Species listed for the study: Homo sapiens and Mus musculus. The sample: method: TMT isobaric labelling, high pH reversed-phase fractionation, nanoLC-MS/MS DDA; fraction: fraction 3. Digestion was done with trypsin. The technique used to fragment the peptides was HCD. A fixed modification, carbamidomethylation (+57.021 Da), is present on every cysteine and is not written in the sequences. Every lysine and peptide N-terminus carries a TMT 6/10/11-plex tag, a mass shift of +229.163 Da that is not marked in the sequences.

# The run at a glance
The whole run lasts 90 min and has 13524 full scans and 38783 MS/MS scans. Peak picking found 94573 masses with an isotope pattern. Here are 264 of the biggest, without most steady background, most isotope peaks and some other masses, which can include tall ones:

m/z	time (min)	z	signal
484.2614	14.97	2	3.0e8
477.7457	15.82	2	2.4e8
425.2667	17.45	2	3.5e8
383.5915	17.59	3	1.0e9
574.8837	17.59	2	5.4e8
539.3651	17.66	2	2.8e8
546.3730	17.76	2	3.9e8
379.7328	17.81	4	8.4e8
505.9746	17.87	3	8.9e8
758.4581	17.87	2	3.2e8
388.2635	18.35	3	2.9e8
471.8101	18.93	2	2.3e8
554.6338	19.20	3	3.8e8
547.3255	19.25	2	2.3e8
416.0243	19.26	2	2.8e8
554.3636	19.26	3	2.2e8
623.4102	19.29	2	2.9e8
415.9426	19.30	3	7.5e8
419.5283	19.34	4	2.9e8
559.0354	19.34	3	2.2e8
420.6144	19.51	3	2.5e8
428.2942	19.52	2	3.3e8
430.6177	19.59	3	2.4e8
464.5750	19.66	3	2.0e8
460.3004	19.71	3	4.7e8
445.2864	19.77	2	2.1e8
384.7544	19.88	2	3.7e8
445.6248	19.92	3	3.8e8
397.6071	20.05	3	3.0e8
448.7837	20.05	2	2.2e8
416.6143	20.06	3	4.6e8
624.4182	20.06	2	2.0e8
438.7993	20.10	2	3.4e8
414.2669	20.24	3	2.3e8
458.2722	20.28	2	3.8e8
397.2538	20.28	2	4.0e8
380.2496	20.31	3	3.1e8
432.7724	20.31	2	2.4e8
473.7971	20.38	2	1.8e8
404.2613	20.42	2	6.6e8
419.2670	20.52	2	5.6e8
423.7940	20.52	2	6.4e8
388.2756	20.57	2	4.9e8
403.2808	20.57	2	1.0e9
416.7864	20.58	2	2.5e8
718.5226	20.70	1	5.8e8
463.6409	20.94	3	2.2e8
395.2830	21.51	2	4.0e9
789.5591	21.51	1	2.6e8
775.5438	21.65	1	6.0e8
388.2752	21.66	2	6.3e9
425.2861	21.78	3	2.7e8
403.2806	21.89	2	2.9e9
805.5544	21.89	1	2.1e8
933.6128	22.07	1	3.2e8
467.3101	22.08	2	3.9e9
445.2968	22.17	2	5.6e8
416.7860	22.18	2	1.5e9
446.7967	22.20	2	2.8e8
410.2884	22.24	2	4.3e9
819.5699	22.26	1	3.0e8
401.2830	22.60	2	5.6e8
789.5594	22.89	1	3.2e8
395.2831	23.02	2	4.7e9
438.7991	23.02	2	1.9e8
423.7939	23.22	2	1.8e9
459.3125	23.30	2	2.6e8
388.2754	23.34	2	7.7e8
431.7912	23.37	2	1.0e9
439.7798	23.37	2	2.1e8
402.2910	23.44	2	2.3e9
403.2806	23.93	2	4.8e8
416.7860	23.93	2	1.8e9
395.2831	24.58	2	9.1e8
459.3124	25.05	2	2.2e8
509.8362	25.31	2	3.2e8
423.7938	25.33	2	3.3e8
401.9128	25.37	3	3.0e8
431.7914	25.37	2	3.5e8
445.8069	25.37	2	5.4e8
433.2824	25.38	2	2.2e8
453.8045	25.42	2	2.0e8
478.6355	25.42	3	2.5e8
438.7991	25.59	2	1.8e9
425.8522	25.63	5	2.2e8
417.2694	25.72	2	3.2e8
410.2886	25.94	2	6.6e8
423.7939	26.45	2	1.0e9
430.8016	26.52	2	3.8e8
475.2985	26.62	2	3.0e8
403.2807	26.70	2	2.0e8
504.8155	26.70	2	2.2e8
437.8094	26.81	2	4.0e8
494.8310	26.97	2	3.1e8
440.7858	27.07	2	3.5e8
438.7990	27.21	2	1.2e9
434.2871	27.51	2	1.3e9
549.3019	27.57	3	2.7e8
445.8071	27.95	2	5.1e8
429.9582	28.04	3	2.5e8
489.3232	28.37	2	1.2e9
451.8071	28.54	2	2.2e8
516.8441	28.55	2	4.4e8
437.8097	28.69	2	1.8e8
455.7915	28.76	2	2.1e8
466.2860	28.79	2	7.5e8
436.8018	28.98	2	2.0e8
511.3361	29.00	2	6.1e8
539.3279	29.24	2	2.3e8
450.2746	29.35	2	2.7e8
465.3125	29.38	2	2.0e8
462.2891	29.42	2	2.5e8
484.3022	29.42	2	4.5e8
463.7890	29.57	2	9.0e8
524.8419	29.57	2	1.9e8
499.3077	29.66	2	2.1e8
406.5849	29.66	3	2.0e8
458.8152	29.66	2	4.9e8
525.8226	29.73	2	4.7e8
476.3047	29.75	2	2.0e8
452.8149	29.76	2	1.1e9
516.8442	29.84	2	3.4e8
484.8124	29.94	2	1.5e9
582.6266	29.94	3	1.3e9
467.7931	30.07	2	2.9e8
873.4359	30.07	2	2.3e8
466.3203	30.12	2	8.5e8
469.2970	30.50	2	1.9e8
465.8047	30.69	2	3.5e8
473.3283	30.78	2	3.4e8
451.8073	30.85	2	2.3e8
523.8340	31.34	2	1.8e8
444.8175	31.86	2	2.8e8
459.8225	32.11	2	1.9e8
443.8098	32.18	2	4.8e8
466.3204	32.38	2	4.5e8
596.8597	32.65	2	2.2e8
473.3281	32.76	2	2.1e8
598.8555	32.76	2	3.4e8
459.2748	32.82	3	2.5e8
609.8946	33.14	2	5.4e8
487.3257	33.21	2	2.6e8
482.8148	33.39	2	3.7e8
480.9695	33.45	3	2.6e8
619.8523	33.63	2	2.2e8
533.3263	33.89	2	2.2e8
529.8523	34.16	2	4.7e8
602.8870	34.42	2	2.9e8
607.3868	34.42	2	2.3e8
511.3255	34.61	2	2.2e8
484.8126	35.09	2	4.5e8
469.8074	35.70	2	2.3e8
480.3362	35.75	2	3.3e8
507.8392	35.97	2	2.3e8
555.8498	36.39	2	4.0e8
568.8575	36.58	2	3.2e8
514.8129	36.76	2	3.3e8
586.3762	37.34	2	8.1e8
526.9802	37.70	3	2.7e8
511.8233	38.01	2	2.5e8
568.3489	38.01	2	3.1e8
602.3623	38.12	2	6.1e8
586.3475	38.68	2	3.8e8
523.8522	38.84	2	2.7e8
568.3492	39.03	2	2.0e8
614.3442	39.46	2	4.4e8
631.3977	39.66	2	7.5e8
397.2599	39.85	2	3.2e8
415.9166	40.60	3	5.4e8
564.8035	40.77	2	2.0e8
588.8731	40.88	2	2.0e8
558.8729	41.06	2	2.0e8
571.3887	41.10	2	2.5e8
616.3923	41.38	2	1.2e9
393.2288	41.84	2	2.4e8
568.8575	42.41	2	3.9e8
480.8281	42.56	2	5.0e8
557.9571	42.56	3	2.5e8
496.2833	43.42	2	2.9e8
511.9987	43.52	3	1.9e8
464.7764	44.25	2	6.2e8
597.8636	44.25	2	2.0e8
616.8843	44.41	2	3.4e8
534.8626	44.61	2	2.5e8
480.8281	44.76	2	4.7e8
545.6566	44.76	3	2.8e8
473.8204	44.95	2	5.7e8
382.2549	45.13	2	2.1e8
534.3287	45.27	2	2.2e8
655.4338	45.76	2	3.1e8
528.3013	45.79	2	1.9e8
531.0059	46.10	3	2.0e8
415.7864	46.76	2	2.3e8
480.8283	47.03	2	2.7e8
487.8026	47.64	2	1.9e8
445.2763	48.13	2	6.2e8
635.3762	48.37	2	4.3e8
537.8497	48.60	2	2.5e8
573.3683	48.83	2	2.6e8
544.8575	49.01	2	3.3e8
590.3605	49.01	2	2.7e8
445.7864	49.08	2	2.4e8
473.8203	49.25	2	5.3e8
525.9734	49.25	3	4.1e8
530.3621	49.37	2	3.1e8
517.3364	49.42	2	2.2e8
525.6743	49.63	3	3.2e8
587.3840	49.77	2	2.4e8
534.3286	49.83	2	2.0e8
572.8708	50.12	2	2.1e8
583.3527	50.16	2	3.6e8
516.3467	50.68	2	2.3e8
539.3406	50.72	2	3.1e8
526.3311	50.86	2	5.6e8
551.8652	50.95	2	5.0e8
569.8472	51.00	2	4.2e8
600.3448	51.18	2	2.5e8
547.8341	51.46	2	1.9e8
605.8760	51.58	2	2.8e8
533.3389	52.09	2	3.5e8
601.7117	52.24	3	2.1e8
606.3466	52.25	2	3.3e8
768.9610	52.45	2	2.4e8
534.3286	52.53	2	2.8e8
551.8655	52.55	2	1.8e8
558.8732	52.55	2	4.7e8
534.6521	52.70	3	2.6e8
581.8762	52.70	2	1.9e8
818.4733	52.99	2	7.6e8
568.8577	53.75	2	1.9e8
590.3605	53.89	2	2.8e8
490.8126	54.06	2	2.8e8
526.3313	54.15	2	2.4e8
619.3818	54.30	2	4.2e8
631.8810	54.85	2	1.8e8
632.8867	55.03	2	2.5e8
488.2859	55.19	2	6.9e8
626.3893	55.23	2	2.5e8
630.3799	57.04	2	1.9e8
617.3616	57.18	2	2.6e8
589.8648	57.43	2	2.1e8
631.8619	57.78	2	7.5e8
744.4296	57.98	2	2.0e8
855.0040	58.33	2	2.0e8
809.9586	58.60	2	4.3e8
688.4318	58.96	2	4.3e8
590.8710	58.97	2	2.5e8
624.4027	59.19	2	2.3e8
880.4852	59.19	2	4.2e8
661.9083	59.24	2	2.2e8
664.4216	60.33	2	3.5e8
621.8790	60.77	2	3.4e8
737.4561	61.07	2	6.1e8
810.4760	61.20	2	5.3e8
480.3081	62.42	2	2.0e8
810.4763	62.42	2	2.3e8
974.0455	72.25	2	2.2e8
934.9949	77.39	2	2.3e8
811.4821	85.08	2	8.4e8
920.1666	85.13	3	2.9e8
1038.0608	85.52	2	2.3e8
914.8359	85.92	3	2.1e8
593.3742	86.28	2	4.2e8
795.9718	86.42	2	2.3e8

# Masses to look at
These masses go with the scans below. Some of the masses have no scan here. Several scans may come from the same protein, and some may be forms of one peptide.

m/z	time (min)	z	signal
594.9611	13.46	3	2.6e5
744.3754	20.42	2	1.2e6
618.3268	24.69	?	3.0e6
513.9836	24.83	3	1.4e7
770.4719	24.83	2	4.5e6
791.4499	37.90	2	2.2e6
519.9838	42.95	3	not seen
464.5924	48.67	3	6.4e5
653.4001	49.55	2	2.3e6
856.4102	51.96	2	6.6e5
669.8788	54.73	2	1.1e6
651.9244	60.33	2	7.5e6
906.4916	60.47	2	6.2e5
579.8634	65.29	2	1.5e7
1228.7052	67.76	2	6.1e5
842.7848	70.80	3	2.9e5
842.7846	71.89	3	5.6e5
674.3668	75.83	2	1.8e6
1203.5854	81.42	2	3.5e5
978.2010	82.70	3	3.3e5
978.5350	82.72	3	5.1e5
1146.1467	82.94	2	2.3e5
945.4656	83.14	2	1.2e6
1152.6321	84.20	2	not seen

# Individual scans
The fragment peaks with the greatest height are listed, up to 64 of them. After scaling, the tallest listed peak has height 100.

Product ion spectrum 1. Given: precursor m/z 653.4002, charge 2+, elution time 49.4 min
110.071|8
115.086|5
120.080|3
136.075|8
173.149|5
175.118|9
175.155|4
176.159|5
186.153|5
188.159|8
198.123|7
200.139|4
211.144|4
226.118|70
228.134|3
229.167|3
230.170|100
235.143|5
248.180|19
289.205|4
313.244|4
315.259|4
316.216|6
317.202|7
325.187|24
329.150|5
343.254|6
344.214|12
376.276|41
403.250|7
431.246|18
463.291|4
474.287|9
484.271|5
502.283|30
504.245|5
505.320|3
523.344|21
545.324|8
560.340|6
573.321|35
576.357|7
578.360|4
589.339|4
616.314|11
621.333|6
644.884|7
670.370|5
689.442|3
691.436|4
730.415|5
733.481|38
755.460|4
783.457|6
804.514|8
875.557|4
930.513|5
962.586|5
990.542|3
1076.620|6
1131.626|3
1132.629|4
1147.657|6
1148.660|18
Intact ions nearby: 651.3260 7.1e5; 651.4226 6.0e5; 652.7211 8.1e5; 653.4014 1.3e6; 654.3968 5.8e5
Putative peptide: NSAAPIFK, 99%
Peak identities: 120.080 immonium F, 230.170 tag ion, 316.216 a1, 344.214 b1, 376.276 y1, 403.250 a2, 431.246 b2, 474.287 a3, 484.271 b3-18, 502.283 b3, 523.344 y2, 545.324 a4, 573.321 b4, 644.884 parent-17(2+), 670.370 b5, 733.481 y4, 755.460 a6, 783.457 b6, 804.514 y5, 875.557 y6, 962.586 y7

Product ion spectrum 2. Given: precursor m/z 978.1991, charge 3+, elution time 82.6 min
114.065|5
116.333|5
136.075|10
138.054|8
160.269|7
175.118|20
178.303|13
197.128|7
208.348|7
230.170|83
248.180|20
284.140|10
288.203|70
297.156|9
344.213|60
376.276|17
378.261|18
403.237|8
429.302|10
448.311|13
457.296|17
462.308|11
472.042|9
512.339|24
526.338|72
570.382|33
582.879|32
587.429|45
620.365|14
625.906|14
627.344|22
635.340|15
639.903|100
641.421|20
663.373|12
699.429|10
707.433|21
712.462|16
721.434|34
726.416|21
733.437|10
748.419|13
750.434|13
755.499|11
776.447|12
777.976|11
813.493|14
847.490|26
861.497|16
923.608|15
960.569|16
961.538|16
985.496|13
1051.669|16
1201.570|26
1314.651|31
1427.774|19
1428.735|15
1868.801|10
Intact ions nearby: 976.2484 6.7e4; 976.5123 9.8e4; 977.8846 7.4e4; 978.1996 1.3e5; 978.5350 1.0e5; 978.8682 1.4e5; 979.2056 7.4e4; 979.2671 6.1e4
Putative peptide: KPAPAQLNYLLTDEQIM(ox)EDLR, 99%
Peak identities: 136.075 immonium Y, 175.118 y1, 230.170 tag ion, 288.203 y2, 297.156 internal PAQ, 378.261 b3(2+), 462.308 b5(2+), 526.338 b6(2+), 582.879 b7(2+), 587.429 b1, 639.903 b8(2+), 721.434 b9(2+), 777.976 b10(2+), 923.608 b5, 985.496 y8-64, 1051.669 b6, 1201.570 y10-64, 1314.651 y11-64

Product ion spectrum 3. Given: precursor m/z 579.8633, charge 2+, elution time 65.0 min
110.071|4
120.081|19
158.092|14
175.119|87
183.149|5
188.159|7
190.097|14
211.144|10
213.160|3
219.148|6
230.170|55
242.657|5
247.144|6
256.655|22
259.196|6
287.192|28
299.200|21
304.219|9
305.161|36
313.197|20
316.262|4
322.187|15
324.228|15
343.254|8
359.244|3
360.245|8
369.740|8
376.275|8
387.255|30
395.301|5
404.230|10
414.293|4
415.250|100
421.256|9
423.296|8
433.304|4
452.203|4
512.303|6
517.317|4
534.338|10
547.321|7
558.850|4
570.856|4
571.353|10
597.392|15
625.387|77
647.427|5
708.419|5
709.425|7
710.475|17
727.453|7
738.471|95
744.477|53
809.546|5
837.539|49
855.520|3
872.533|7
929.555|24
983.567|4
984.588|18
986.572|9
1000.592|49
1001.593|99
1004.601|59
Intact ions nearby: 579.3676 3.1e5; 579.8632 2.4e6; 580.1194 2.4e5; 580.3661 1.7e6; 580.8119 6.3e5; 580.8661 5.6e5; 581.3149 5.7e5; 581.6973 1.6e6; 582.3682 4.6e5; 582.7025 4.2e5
Putative peptide: GQPLLVFR, 99%
Peak identities: 120.081 immonium F, 158.092 y1-17, 175.119 y1, 183.149 internal PL-28, 211.144 internal PL, 213.160 internal LV, 219.148 internal VF-28, 230.170 tag ion, 247.144 internal VF, 259.196 a1, 287.192 b1, 305.161 y2-17, 322.187 y2, 324.228 internal PLL, 387.255 a2, 404.230 y3-17, 415.250 b2, 421.256 y3, 423.296 internal PLLV, 512.303 b3, 517.317 y4-17, 534.338 y4, 570.856 parent-18(2+), 571.353 parent-17(2+), 597.392 a4, 625.387 b4, 647.427 y5, 710.475 a5, 727.453 y6-17, 738.471 b5, 744.477 y6, 809.546 a6, 837.539 b6, 872.533 y7

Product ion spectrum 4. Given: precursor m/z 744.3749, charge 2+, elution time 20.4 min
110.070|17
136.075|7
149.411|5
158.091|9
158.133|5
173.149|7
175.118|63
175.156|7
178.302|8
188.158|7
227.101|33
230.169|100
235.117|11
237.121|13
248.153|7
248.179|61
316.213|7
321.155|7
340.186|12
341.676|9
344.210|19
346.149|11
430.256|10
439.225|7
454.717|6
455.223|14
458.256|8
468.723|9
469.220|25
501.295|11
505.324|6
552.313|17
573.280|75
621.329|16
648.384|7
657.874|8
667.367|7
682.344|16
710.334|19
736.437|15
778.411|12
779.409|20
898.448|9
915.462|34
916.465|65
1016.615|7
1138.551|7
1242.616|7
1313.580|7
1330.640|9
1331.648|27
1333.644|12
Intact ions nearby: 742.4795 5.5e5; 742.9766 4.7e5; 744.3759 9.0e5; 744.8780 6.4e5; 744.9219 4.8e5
Putative peptide: NNDHPEITYR, 99%
Peak identities: 110.070 immonium H, 136.075 immonium Y, 158.091 y1-17, 175.118 y1, 230.169 tag ion, 316.213 a1, 321.155 y2-17, 340.186 internal PEI, 344.210 b1, 430.256 a2, 439.225 y3, 458.256 b2, 468.723 b6(2+), 552.313 y4, 573.280 b3, 682.344 a4, 710.334 b4, 778.411 y6, 898.448 y7-17, 915.462 y7

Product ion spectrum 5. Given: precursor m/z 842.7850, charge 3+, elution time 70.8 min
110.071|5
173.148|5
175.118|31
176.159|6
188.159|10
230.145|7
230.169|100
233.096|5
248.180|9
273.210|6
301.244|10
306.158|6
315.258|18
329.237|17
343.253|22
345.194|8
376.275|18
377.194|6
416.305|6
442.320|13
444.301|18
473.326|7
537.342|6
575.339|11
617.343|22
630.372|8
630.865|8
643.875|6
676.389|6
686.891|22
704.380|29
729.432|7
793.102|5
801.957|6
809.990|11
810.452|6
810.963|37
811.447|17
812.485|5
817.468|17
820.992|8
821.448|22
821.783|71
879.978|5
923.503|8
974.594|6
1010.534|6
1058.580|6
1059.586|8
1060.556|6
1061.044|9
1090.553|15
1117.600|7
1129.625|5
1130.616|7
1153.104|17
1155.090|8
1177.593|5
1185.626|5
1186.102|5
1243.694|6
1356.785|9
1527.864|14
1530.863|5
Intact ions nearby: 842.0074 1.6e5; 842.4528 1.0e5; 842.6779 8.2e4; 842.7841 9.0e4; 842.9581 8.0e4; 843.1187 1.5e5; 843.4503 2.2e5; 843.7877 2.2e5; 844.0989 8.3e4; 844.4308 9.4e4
Putative peptide: LTMELTGDSM(ox)EVKPIMTR, 99%
Peak identities: 175.118 y1, 230.169 tag ion, 315.258 a1, 343.253 b1, 416.305 a2, 444.301 b2, 537.342 y7(2+), 575.339 b3, 617.343 y5, 676.389 a4, 704.380 b4, 817.468 b5, 821.448 parent-64(3+), 974.594 y6, 1060.556 b15(2+), 1090.553 b8, 1177.593 b9

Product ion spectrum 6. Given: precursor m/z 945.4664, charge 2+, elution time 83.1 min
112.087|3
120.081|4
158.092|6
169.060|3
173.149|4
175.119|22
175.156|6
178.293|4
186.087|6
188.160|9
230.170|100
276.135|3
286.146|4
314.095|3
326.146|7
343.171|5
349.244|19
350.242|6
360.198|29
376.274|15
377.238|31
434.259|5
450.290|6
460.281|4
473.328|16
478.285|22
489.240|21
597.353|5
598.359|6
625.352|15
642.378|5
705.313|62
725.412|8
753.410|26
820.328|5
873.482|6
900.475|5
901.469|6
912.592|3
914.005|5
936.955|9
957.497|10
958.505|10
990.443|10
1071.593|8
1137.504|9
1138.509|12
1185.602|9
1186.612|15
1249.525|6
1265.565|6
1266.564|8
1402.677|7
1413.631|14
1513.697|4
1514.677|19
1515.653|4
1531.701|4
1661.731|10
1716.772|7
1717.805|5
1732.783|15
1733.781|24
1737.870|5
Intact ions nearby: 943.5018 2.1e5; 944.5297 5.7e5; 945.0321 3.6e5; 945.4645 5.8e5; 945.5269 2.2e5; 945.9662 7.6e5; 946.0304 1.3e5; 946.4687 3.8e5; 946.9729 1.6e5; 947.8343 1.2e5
Putative peptide: FTFQFGLDSEEGQR, 99%
Peak identities: 112.087 immonium R-17, 120.081 immonium F, 158.092 y1-17, 175.119 y1, 186.087 internal GQ, 230.170 tag ion, 276.135 internal FQ, 286.146 y2-17, 343.171 y3-17, 349.244 a1, 360.198 y3, 377.238 b1, 450.290 a2, 460.281 b2-18, 478.285 b2, 489.240 y4, 597.353 a3, 625.352 b3, 705.313 y6, 725.412 a4, 753.410 b4, 820.328 y7, 900.475 b5, 936.955 parent-17(2+), 957.497 b6, 958.505 b6 isotope, 990.443 y9, 1137.504 y10, 1138.509 y10 isotope, 1185.602 b8, 1265.565 y11, 1266.564 y11 isotope, 1513.697 y13

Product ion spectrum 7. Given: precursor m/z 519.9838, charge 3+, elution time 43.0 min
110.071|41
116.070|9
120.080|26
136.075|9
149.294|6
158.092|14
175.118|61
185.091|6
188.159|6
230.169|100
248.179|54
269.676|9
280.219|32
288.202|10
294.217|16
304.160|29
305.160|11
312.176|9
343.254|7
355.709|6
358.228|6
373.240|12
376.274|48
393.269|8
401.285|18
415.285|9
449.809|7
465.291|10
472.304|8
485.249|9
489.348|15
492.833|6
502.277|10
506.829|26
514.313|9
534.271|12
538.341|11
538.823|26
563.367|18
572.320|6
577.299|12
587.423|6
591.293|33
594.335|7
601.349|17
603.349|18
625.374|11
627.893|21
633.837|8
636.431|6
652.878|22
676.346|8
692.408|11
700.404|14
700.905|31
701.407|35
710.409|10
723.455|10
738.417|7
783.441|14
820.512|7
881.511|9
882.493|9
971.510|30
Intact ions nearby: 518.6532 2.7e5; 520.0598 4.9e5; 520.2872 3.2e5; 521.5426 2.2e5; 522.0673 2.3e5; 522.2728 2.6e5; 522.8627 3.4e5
Putative peptide: KPTLNLEER, 90%
Peak identities: 158.092 y1-17, 175.118 y1, 230.169 tag ion, 294.217 b1(2+), 304.160 y2, 393.269 b3(2+), 449.809 b4(2+), 506.829 b5(2+), 563.367 b6(2+), 587.423 b1, 627.893 b7(2+), 692.408 b8(2+), 971.510 y8

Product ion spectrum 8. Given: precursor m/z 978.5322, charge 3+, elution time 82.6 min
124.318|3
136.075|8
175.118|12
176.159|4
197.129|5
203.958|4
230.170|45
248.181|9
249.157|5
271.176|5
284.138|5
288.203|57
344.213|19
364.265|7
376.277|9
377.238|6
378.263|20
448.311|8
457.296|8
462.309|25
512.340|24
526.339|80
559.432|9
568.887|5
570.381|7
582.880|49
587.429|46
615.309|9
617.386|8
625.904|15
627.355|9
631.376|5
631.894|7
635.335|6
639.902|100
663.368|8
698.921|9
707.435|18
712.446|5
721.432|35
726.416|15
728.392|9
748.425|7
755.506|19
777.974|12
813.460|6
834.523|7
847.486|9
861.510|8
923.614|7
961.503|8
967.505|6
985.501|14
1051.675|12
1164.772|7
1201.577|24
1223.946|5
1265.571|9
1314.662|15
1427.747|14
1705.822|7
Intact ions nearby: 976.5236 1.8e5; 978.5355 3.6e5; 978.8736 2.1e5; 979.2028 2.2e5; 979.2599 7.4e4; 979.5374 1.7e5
Putative peptide: KPAPAQLNYLLTDEQIM(ox)EDLR isolated at M+1, 99%
Peak identities: 136.075 immonium Y, 175.118 y1, 230.170 tag ion, 271.176 y2-17, 288.203 y2, 378.263 b3(2+), 462.309 b5(2+), 526.339 b6(2+), 559.432 a1, 582.880 b7(2+), 587.429 b1, 615.309 y5-64, 639.902 b8(2+), 721.432 b9(2+), 728.392 y6-64, 777.974 b10(2+), 834.523 b11(2+), 923.614 b5, 985.501 y8-64, 1051.675 b6, 1164.772 b7, 1201.577 y10-64, 1265.571 y10, 1314.662 y11-64, 1427.747 y12-64

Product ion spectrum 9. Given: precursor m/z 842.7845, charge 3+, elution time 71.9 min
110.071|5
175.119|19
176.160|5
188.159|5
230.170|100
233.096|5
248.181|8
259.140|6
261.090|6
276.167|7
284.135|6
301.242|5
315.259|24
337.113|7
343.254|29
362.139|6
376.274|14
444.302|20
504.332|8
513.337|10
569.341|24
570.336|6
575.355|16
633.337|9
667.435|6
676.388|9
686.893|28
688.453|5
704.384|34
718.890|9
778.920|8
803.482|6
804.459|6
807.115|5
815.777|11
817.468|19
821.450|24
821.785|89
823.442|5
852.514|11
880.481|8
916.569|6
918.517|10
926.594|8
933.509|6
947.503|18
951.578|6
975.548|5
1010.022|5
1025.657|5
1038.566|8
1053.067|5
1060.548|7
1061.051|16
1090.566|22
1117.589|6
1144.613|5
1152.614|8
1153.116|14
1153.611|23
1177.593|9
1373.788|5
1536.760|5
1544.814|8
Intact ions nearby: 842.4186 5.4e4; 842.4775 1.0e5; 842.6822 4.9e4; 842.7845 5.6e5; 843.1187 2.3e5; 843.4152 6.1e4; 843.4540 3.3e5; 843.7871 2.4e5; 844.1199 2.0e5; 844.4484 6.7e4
The same precursor as scan 5. A modification may sit on another residue here, which would move the fragments between the two sites. Recurring here: that scan's b1, b2, b4, b5, b8, b9 and y1.
Putative peptide: LTMELTGDSMEVKPIM(ox)TR, 98%
Peak identities: 175.119 y1, 230.170 tag ion, 259.140 y2-17, 276.167 y2, 315.259 a1, 343.254 b1, 362.139 internal TME, 444.302 b2, 569.341 y5-64, 633.337 y5, 676.388 a4, 686.893 y10-64(2+), 704.384 b4, 718.890 y10(2+), 817.468 b5, 821.450 parent-64(3+), 918.517 b6, 926.594 y6-64, 947.503 b13(2+), 975.548 b7, 1090.566 b8, 1117.589 b16-17(2+), 1177.593 b9, 1536.760 b12

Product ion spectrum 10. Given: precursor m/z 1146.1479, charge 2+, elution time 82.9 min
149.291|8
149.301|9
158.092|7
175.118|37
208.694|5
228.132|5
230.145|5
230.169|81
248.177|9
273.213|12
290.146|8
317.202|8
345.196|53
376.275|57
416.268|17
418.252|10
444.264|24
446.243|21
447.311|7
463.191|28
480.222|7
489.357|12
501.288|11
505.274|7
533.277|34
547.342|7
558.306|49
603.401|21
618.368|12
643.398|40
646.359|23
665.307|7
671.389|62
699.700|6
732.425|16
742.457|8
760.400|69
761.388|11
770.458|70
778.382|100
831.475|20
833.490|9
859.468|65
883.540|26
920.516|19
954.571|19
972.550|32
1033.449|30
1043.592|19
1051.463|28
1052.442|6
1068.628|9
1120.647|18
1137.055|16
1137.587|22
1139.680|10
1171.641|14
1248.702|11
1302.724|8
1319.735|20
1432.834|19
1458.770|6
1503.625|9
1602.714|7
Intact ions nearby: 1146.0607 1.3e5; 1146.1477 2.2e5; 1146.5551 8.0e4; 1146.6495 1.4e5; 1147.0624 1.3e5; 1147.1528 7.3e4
Putative peptide: SESINVIAQSLSTENIK, 99%
Peak identities: 230.169 tag ion, 317.202 b1, 376.275 y1, 418.252 a2, 446.243 b2, 489.357 y2, 505.274 a3, 533.277 b3, 603.401 y3, 618.368 a4, 646.359 b4, 760.400 b5, 831.475 a6, 833.490 y5, 859.468 b6, 920.516 y6, 972.550 b7, 1043.592 b8, 1120.647 y8, 1171.641 b9, 1248.702 y9, 1319.735 y10, 1432.834 y11

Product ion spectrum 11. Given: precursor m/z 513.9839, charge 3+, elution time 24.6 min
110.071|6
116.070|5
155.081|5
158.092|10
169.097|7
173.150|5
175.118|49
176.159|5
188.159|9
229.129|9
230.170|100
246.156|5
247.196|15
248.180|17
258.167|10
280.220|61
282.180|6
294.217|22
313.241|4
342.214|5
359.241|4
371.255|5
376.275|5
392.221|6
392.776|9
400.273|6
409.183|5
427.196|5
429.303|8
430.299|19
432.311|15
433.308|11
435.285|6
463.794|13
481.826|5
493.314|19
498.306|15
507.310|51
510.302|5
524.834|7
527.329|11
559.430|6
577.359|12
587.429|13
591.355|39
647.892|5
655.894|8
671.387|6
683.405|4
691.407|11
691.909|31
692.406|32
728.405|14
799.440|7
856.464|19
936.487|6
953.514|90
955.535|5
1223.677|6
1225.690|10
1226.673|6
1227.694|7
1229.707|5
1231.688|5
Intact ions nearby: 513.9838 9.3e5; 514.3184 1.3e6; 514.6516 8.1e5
Putative peptide: KPGAGGSPALAR, 99%
Peak identities: 155.081 internal PG, 158.092 y1-17, 169.097 internal PA, 175.118 y1, 229.129 y2-17, 230.170 tag ion, 246.156 y2, 282.180 internal PAL, 294.217 b1(2+), 342.214 y3-17, 359.241 y3, 371.255 b3(2+), 427.196 internal PGAGGS, 435.285 b5(2+), 463.794 b6(2+), 498.306 b7-18(2+), 507.310 b7(2+), 510.302 y5-17, 527.329 y5, 559.430 a1, 587.429 b1, 591.355 b9(2+), 647.892 b10(2+), 671.387 y7, 728.405 y8, 799.440 y9, 856.464 y10, 936.487 y11-17, 953.514 y11

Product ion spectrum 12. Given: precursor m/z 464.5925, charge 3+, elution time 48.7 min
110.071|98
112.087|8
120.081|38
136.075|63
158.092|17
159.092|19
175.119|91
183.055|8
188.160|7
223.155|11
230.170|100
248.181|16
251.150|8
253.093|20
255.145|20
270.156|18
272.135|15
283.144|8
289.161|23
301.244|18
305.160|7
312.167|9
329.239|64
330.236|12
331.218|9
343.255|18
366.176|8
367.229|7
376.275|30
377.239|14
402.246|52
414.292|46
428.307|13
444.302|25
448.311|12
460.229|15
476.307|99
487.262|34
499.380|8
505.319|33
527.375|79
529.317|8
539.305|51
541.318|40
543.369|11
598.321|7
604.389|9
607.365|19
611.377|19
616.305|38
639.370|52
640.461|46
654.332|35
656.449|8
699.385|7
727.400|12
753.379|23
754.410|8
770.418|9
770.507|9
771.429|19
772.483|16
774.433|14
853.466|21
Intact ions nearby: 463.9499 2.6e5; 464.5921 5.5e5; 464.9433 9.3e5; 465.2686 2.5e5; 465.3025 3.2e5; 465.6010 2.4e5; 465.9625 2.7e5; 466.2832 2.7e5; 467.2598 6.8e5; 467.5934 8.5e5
Putative peptide: VFYVDHINR, 99%
Peak identities: 110.071 immonium H, 112.087 immonium R-17, 120.081 immonium F, 136.075 immonium Y, 158.092 y1-17, 175.119 y1, 223.155 internal HI-28, 230.170 tag ion, 251.150 internal HI, 253.093 internal DH, 270.156 y4(2+), 272.135 y2-17, 289.161 y2, 301.244 a1, 329.239 b1, 366.176 internal DHI, 402.246 y3, 448.311 a2, 476.307 b2, 539.305 y4, 611.377 a3, 639.370 b3, 654.332 y5, 853.466 b5
Likely co-fragmented peptide: LALLHEGTGPR, charge 3, m/z 464.94; its peaks: 414.292 b2, 487.262 y5, 527.375 b3, 616.305 y6, 640.461 b4

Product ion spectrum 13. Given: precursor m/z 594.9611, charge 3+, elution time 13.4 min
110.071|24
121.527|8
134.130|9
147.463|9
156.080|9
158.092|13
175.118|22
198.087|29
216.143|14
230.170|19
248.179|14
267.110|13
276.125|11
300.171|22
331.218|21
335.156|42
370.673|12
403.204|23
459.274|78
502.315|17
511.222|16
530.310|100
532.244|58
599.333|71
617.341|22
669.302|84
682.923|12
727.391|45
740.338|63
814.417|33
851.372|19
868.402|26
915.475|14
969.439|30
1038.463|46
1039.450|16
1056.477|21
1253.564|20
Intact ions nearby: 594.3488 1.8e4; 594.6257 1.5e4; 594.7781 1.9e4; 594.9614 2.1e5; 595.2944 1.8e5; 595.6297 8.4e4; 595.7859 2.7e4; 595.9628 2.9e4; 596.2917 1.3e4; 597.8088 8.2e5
Putative peptide: TQAS(-h2o)QSTQAHENNR, 45%; alternatively TQASQS(-h2o)TQAHENNR, 40%
The fragments leave the site open.
Peak identities, assuming the first: 110.071 immonium H, 158.092 y1-17, 175.118 y1, 198.087 internal S(-h2o)Q, 230.170 tag ion, 267.110 internal HE, 331.218 b1, 335.156 y5(2+), 370.673 y6(2+), 403.204 y3, 459.274 b2, 502.315 a3, 530.310 b3, 532.244 y4, 599.333 b4, 669.302 y5, 727.391 b5, 740.338 y6, 814.417 b6, 851.372 y7-17, 868.402 y7, 915.475 b7, 969.439 y8, 1038.463 y9-18, 1039.450 y9-17, 1056.477 y9, 1253.564 y11

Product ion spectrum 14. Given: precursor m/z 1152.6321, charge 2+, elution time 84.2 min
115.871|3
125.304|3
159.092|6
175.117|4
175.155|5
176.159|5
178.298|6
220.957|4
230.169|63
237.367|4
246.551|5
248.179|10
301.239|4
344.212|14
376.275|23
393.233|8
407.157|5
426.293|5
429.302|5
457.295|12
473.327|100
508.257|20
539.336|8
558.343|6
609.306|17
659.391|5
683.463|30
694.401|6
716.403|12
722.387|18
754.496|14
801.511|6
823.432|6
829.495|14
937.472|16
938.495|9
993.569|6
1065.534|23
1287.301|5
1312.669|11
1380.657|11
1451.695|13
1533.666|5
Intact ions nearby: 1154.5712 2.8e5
Putative peptide: YDTITNQWEAVAPLPK, 99%
Peak identities: 159.092 immonium W, 230.169 tag ion, 376.275 y1, 393.233 b1, 473.327 y2, 508.257 b2, 609.306 b3, 683.463 y4, 722.387 b4, 754.496 y5, 823.432 b5, 937.472 b6, 1065.534 b7, 1380.657 b9, 1451.695 b10

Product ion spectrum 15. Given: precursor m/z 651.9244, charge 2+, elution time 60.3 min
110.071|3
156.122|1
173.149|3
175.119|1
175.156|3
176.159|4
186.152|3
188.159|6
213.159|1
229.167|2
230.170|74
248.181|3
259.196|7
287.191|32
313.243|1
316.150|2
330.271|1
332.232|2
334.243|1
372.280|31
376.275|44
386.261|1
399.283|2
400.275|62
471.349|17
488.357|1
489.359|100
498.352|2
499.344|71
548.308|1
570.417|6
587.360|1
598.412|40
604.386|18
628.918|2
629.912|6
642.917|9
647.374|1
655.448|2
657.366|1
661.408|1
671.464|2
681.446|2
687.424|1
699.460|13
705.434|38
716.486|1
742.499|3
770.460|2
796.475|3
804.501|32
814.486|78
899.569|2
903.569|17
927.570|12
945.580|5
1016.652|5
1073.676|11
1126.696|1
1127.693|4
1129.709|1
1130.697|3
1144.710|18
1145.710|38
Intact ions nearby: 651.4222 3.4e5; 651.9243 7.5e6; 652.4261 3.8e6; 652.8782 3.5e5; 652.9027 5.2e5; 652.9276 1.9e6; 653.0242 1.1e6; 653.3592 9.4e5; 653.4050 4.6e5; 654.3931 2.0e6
Putative peptide: GLVVTDIK, 90%; alternatively GLVVTDLK, 5%
Mass alone cannot separate the I and L versions.
Peak identities, assuming the first: 213.159 internal LV, 230.170 tag ion, 259.196 a1, 287.191 b1, 316.150 internal VTD, 372.280 a2, 376.275 y1, 400.275 b2, 471.349 a3, 489.359 y2, 499.344 b3, 570.417 a4, 587.360 y3-17, 598.412 b4, 604.386 y3, 642.917 parent-18(2+), 671.464 a5, 681.446 b5-18, 687.424 y4-18, 699.460 b5, 705.434 y4, 796.475 b6-18, 804.501 y5, 814.486 b6, 899.569 a7, 903.569 y6, 927.570 b7, 1016.652 y7

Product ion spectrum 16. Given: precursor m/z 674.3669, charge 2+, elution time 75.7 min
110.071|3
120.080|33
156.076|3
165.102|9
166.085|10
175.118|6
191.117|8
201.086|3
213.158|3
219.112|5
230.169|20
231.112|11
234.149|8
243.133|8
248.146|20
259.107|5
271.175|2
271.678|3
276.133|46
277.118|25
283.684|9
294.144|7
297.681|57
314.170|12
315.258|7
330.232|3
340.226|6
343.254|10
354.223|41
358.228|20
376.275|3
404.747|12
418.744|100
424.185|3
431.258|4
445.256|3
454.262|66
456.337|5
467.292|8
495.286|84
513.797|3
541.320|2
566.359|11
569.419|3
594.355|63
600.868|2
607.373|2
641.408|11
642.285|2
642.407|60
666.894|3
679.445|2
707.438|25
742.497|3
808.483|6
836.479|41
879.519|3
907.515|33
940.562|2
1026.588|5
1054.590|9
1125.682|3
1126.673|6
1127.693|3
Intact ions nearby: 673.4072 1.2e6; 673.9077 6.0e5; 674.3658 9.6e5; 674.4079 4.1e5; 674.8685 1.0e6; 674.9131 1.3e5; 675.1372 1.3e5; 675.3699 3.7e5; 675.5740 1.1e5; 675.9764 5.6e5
Putative peptide: QHVLEAFQF, 99%
Peak identities: 110.071 immonium H, 120.080 immonium F, 166.085 y1, 191.117 internal AF-28, 201.086 internal EA, 213.158 internal VL, 219.112 internal AF, 230.169 tag ion, 243.133 internal LE, 276.133 y2-18, 277.118 y2-17, 294.144 y2, 314.170 internal LEA, 330.232 a1, 354.223 b4(2+), 358.228 b1, 418.744 b5(2+), 424.185 y3-17, 445.256 b6-18(2+), 454.262 b6(2+), 467.292 a2, 495.286 b2, 566.359 a3, 594.355 b3, 679.445 a4, 707.438 b4, 808.483 a5, 836.479 b5, 879.519 a6, 907.515 b6, 1026.588 a7, 1054.590 b7

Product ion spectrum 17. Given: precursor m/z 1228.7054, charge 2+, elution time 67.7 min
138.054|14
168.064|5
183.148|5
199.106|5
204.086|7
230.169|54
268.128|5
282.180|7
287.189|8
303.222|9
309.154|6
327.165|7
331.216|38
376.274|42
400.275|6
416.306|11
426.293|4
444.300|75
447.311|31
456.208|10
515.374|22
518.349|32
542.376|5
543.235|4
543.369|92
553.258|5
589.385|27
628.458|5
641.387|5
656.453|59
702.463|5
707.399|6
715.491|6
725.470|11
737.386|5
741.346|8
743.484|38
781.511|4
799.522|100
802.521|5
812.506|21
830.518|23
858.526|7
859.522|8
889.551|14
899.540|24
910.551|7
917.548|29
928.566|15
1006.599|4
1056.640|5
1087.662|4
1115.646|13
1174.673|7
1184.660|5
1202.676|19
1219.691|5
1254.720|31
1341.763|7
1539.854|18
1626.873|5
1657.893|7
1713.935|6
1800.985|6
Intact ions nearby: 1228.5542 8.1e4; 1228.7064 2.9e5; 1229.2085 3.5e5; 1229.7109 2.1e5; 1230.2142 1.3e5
Putative peptide: TLVLSSSPTSPTQEPLAAAK, 99%
Peak identities: 199.106 internal PT, 230.169 tag ion, 282.180 internal PLA, 303.222 a1, 309.154 internal PTQ-18, 327.165 internal PTQ, 331.216 b1, 376.274 y1, 416.306 a2, 426.293 b2-18, 444.300 b2, 447.311 y2, 456.208 internal PTQE, 515.374 a3, 518.349 y3, 543.369 b3, 553.258 internal PTQEP, 589.385 y4, 628.458 a4, 656.453 b4, 702.463 y5, 715.491 a5, 725.470 b5-18, 743.484 b5, 799.522 y6, 802.521 a6, 812.506 b6-18, 830.518 b6, 889.551 a7, 899.540 b7-18, 910.551 y7-18, 917.548 b7, 928.566 y7, 1115.646 b9, 1184.660 b10-18, 1202.676 b10, 1219.691 parent-18(2+), 1254.720 y10, 1341.763 y11, 1539.854 y13, 1626.873 y14, 1657.893 b14

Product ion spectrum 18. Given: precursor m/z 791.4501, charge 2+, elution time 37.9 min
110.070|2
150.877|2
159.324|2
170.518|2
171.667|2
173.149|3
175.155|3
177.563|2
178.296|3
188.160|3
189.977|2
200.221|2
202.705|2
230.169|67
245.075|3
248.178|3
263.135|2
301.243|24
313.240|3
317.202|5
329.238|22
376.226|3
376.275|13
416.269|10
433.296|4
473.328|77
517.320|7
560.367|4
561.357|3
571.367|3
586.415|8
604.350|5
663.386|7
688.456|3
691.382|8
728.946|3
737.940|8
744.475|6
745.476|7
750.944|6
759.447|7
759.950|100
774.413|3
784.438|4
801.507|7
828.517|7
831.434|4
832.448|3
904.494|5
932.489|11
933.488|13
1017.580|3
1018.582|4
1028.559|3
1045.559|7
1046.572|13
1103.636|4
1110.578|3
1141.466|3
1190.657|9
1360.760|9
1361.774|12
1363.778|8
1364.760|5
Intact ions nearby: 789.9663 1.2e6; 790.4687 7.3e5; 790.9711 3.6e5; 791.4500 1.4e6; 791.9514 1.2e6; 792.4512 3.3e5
Putative peptide: VSTSSM(ox)GTLPK, 99%
Peak identities: 230.169 tag ion, 301.243 a1, 329.238 b1, 376.275 y1, 416.269 b2, 473.328 y2, 517.320 b3, 586.415 y3, 604.350 b4, 663.386 a5, 691.382 b5, 744.475 y5, 759.447 parent-64(2+), 774.413 b6-64, 932.489 b8-64, 933.488 b8-64 isotope

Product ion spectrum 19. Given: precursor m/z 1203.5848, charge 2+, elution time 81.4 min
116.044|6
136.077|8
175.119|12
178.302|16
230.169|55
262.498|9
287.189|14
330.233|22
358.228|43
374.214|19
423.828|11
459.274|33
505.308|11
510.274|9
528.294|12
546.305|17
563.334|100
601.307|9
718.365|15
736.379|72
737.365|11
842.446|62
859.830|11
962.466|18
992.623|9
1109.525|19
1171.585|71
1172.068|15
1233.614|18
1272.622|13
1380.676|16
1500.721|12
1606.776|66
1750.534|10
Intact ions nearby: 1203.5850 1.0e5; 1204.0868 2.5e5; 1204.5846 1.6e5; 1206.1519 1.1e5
Putative peptide: GATSW(kyn)PEFYIDQLNSM(ox)AAR, 90%
Peak identities: 136.077 immonium Y, 175.119 y1, 230.169 tag ion, 287.189 b1, 330.233 a2, 358.228 b2, 459.274 b3, 528.294 b4-18, 546.305 b4, 718.365 b5-18, 736.379 b5, 842.446 y8-64, 962.466 b7, 1109.525 b8, 1171.585 parent-64(2+), 1233.614 y11-64, 1272.622 b9, 1380.676 y12-64, 1500.721 b11, 1606.776 y14-64

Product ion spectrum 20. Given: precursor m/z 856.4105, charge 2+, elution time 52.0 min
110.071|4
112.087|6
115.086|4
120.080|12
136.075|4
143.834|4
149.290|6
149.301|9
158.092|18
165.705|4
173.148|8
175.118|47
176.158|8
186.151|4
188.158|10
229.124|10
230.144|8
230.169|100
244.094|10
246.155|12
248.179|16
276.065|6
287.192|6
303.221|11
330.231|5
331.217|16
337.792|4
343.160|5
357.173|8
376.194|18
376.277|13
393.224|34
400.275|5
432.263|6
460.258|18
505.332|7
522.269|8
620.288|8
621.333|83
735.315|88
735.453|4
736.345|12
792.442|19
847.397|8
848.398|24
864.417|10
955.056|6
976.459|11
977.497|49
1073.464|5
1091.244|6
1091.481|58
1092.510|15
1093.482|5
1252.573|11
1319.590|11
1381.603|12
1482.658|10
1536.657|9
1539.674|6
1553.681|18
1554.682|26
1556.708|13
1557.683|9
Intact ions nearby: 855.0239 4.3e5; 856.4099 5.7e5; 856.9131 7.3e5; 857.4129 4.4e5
Putative peptide: TECDIQDVEFAR, 99%
Peak identities: 112.087 immonium R-17, 120.080 immonium F, 158.092 y1-17, 175.118 y1, 230.169 tag ion, 244.094 internal QD, 246.155 y2, 276.065 internal CD, 303.221 a1, 331.217 b1, 343.160 internal QDV, 357.173 internal DIQ, 376.194 y3-17, 393.224 y3, 432.263 a2, 460.258 b2, 522.269 y4, 620.288 b3, 621.333 y5, 735.315 b4, 847.397 parent-18(2+), 848.398 b5, 864.417 y7, 976.459 b6, 977.497 y8, 1073.464 b7-18, 1091.481 b7, 1319.590 b9, 1381.603 y11

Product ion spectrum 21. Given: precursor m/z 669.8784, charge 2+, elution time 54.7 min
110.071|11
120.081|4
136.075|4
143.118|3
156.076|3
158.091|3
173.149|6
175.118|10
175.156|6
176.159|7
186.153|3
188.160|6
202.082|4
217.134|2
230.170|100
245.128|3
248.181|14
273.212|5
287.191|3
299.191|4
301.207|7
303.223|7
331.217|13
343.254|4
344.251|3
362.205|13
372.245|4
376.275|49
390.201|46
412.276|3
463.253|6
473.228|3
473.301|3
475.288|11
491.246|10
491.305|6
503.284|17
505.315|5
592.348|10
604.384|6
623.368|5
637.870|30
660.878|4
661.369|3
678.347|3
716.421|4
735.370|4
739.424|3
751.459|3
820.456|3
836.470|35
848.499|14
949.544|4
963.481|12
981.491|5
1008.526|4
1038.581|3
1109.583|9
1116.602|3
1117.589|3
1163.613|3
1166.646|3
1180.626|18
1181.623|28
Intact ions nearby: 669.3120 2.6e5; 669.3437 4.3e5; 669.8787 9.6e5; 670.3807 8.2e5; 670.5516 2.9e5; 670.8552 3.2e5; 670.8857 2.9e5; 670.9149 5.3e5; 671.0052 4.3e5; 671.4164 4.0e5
Putative peptide: TCPFLDK, 99%
Peak identities: 120.081 immonium F, 230.170 tag ion, 303.223 a1, 331.217 b1, 376.275 y1, 463.253 a2, 491.246 b2, 491.305 y2, 604.384 y3, 660.878 parent-18(2+), 661.369 parent-17(2+), 735.370 b4, 751.459 y4, 848.499 y5, 963.481 b6, 1008.526 y6

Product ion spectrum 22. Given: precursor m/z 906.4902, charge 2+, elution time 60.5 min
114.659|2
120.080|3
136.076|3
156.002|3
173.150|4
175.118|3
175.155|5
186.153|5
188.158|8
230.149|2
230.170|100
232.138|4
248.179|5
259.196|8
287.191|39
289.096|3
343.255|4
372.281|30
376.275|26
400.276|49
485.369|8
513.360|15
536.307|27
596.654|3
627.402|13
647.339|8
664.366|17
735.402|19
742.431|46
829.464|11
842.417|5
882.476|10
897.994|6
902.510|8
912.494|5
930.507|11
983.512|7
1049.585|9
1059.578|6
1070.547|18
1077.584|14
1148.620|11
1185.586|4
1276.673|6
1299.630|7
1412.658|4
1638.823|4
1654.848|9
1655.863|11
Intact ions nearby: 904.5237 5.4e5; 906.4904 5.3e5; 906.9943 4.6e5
Putative peptide: GLLNDSTFAQCK, 99%
Peak identities: 120.080 immonium F, 230.170 tag ion, 259.196 a1, 287.191 b1, 289.096 internal QC, 372.281 a2, 376.275 y1, 400.276 b2, 485.369 a3, 513.360 b3, 536.307 y2, 627.402 b4, 647.339 y3-17, 664.366 y3, 735.402 y4, 742.431 b5, 829.464 b6, 882.476 y5, 902.510 a7, 912.494 b7-18, 930.507 b7, 983.512 y6, 1049.585 a8, 1059.578 b8-18, 1070.547 y7, 1077.584 b8, 1148.620 b9, 1185.586 y8, 1276.673 b10, 1299.630 y9

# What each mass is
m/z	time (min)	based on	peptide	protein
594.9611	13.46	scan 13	TQAS(-h2o)QSTQAHENNR (site uncertain)	Coro7
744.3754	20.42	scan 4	NNDHPEITYR	Daam1
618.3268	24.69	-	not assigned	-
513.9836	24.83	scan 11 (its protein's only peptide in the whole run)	KPGAGGSPALAR	Map7d1 (rests on one peptide)
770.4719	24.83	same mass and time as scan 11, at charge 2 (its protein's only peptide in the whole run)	KPGAGGSPALAR	Map7d1 (rests on one peptide)
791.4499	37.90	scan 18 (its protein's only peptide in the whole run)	VSTSSM(ox)GTLPK	Hmgcl (rests on one peptide)
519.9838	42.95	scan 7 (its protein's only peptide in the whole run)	KPTLNLEER	Fgd6 (rests on one peptide)
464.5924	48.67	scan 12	VFYVDHINR	Hecw1
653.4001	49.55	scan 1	NSAAPIFK	Hecw1
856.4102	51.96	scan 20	TECDIQDVEFAR	Coro7
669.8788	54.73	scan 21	TCPFLDK	Rab3ip
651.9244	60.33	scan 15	GLVVTDIK	Chid1
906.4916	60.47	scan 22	GLLNDSTFAQCK	Phgdh
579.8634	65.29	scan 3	GQPLLVFR	Phgdh
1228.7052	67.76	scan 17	TLVLSSSPTSPTQEPLAAAK	Rab3ip
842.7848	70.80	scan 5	LTMELTGDSM(ox)EVKPIMTR	Suds3
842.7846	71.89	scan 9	LTMELTGDSMEVKPIM(ox)TR	Suds3
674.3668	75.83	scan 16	QHVLEAFQF	Phgdh
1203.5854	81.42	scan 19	GATSW(kyn)PEFYIDQLNSM(ox)AAR	Daam1
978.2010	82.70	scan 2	KPAPAQLNYLLTDEQIM(ox)EDLR	Suds3
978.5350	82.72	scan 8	KPAPAQLNYLLTDEQIM(ox)EDLR isolated at M+1	Suds3
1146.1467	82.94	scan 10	SESINVIAQSLSTENIK	Daam1
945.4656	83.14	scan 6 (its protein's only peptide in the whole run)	FTFQFGLDSEEGQR	Dcun1d3 (rests on one peptide)
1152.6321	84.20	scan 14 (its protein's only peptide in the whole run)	YDTITNQWEAVAPLPK	Klhl29 (rests on one peptide)

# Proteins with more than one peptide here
- Scans 1 and 12: 2 peptides of E3 ubiquitin-protein ligase HECW1 (Hecw1, Q8K4P8). These scans cover residues 181-188 and 842-850 of its 1604 residues.
- Scans 2, 5, 8 and 9: 2 peptides of Sin3 histone deacetylase corepressor complex component SDS3 (Suds3, Q8BR65). These scans cover residues 166-183 and 201-221 of its 328 residues.
- Scans 3, 16 and 22: 3 peptides of D-3-phosphoglycerate dehydrogenase (Phgdh, Q61753). These scans cover residues 215-226, 462-469 and 523-531 of its 533 residues.
- Scans 4, 10 and 19: 3 peptides of Disheveled-associated activator of morphogenesis 1 (Daam1, Q8BPM0). These scans cover residues 20-29, 98-116 and 202-218 of its 1077 residues.
- Scans 13 and 20: 2 peptides of Coronin-7 (Coro7, Q9D2V7). These scans cover residues 201-214 and 785-796 of its 922 residues.
- Scans 17 and 21: 2 peptides of Rab-3A-interacting protein (Rab3ip, Q68EF0). These scans cover residues 209-228 and 285-291 of its 428 residues.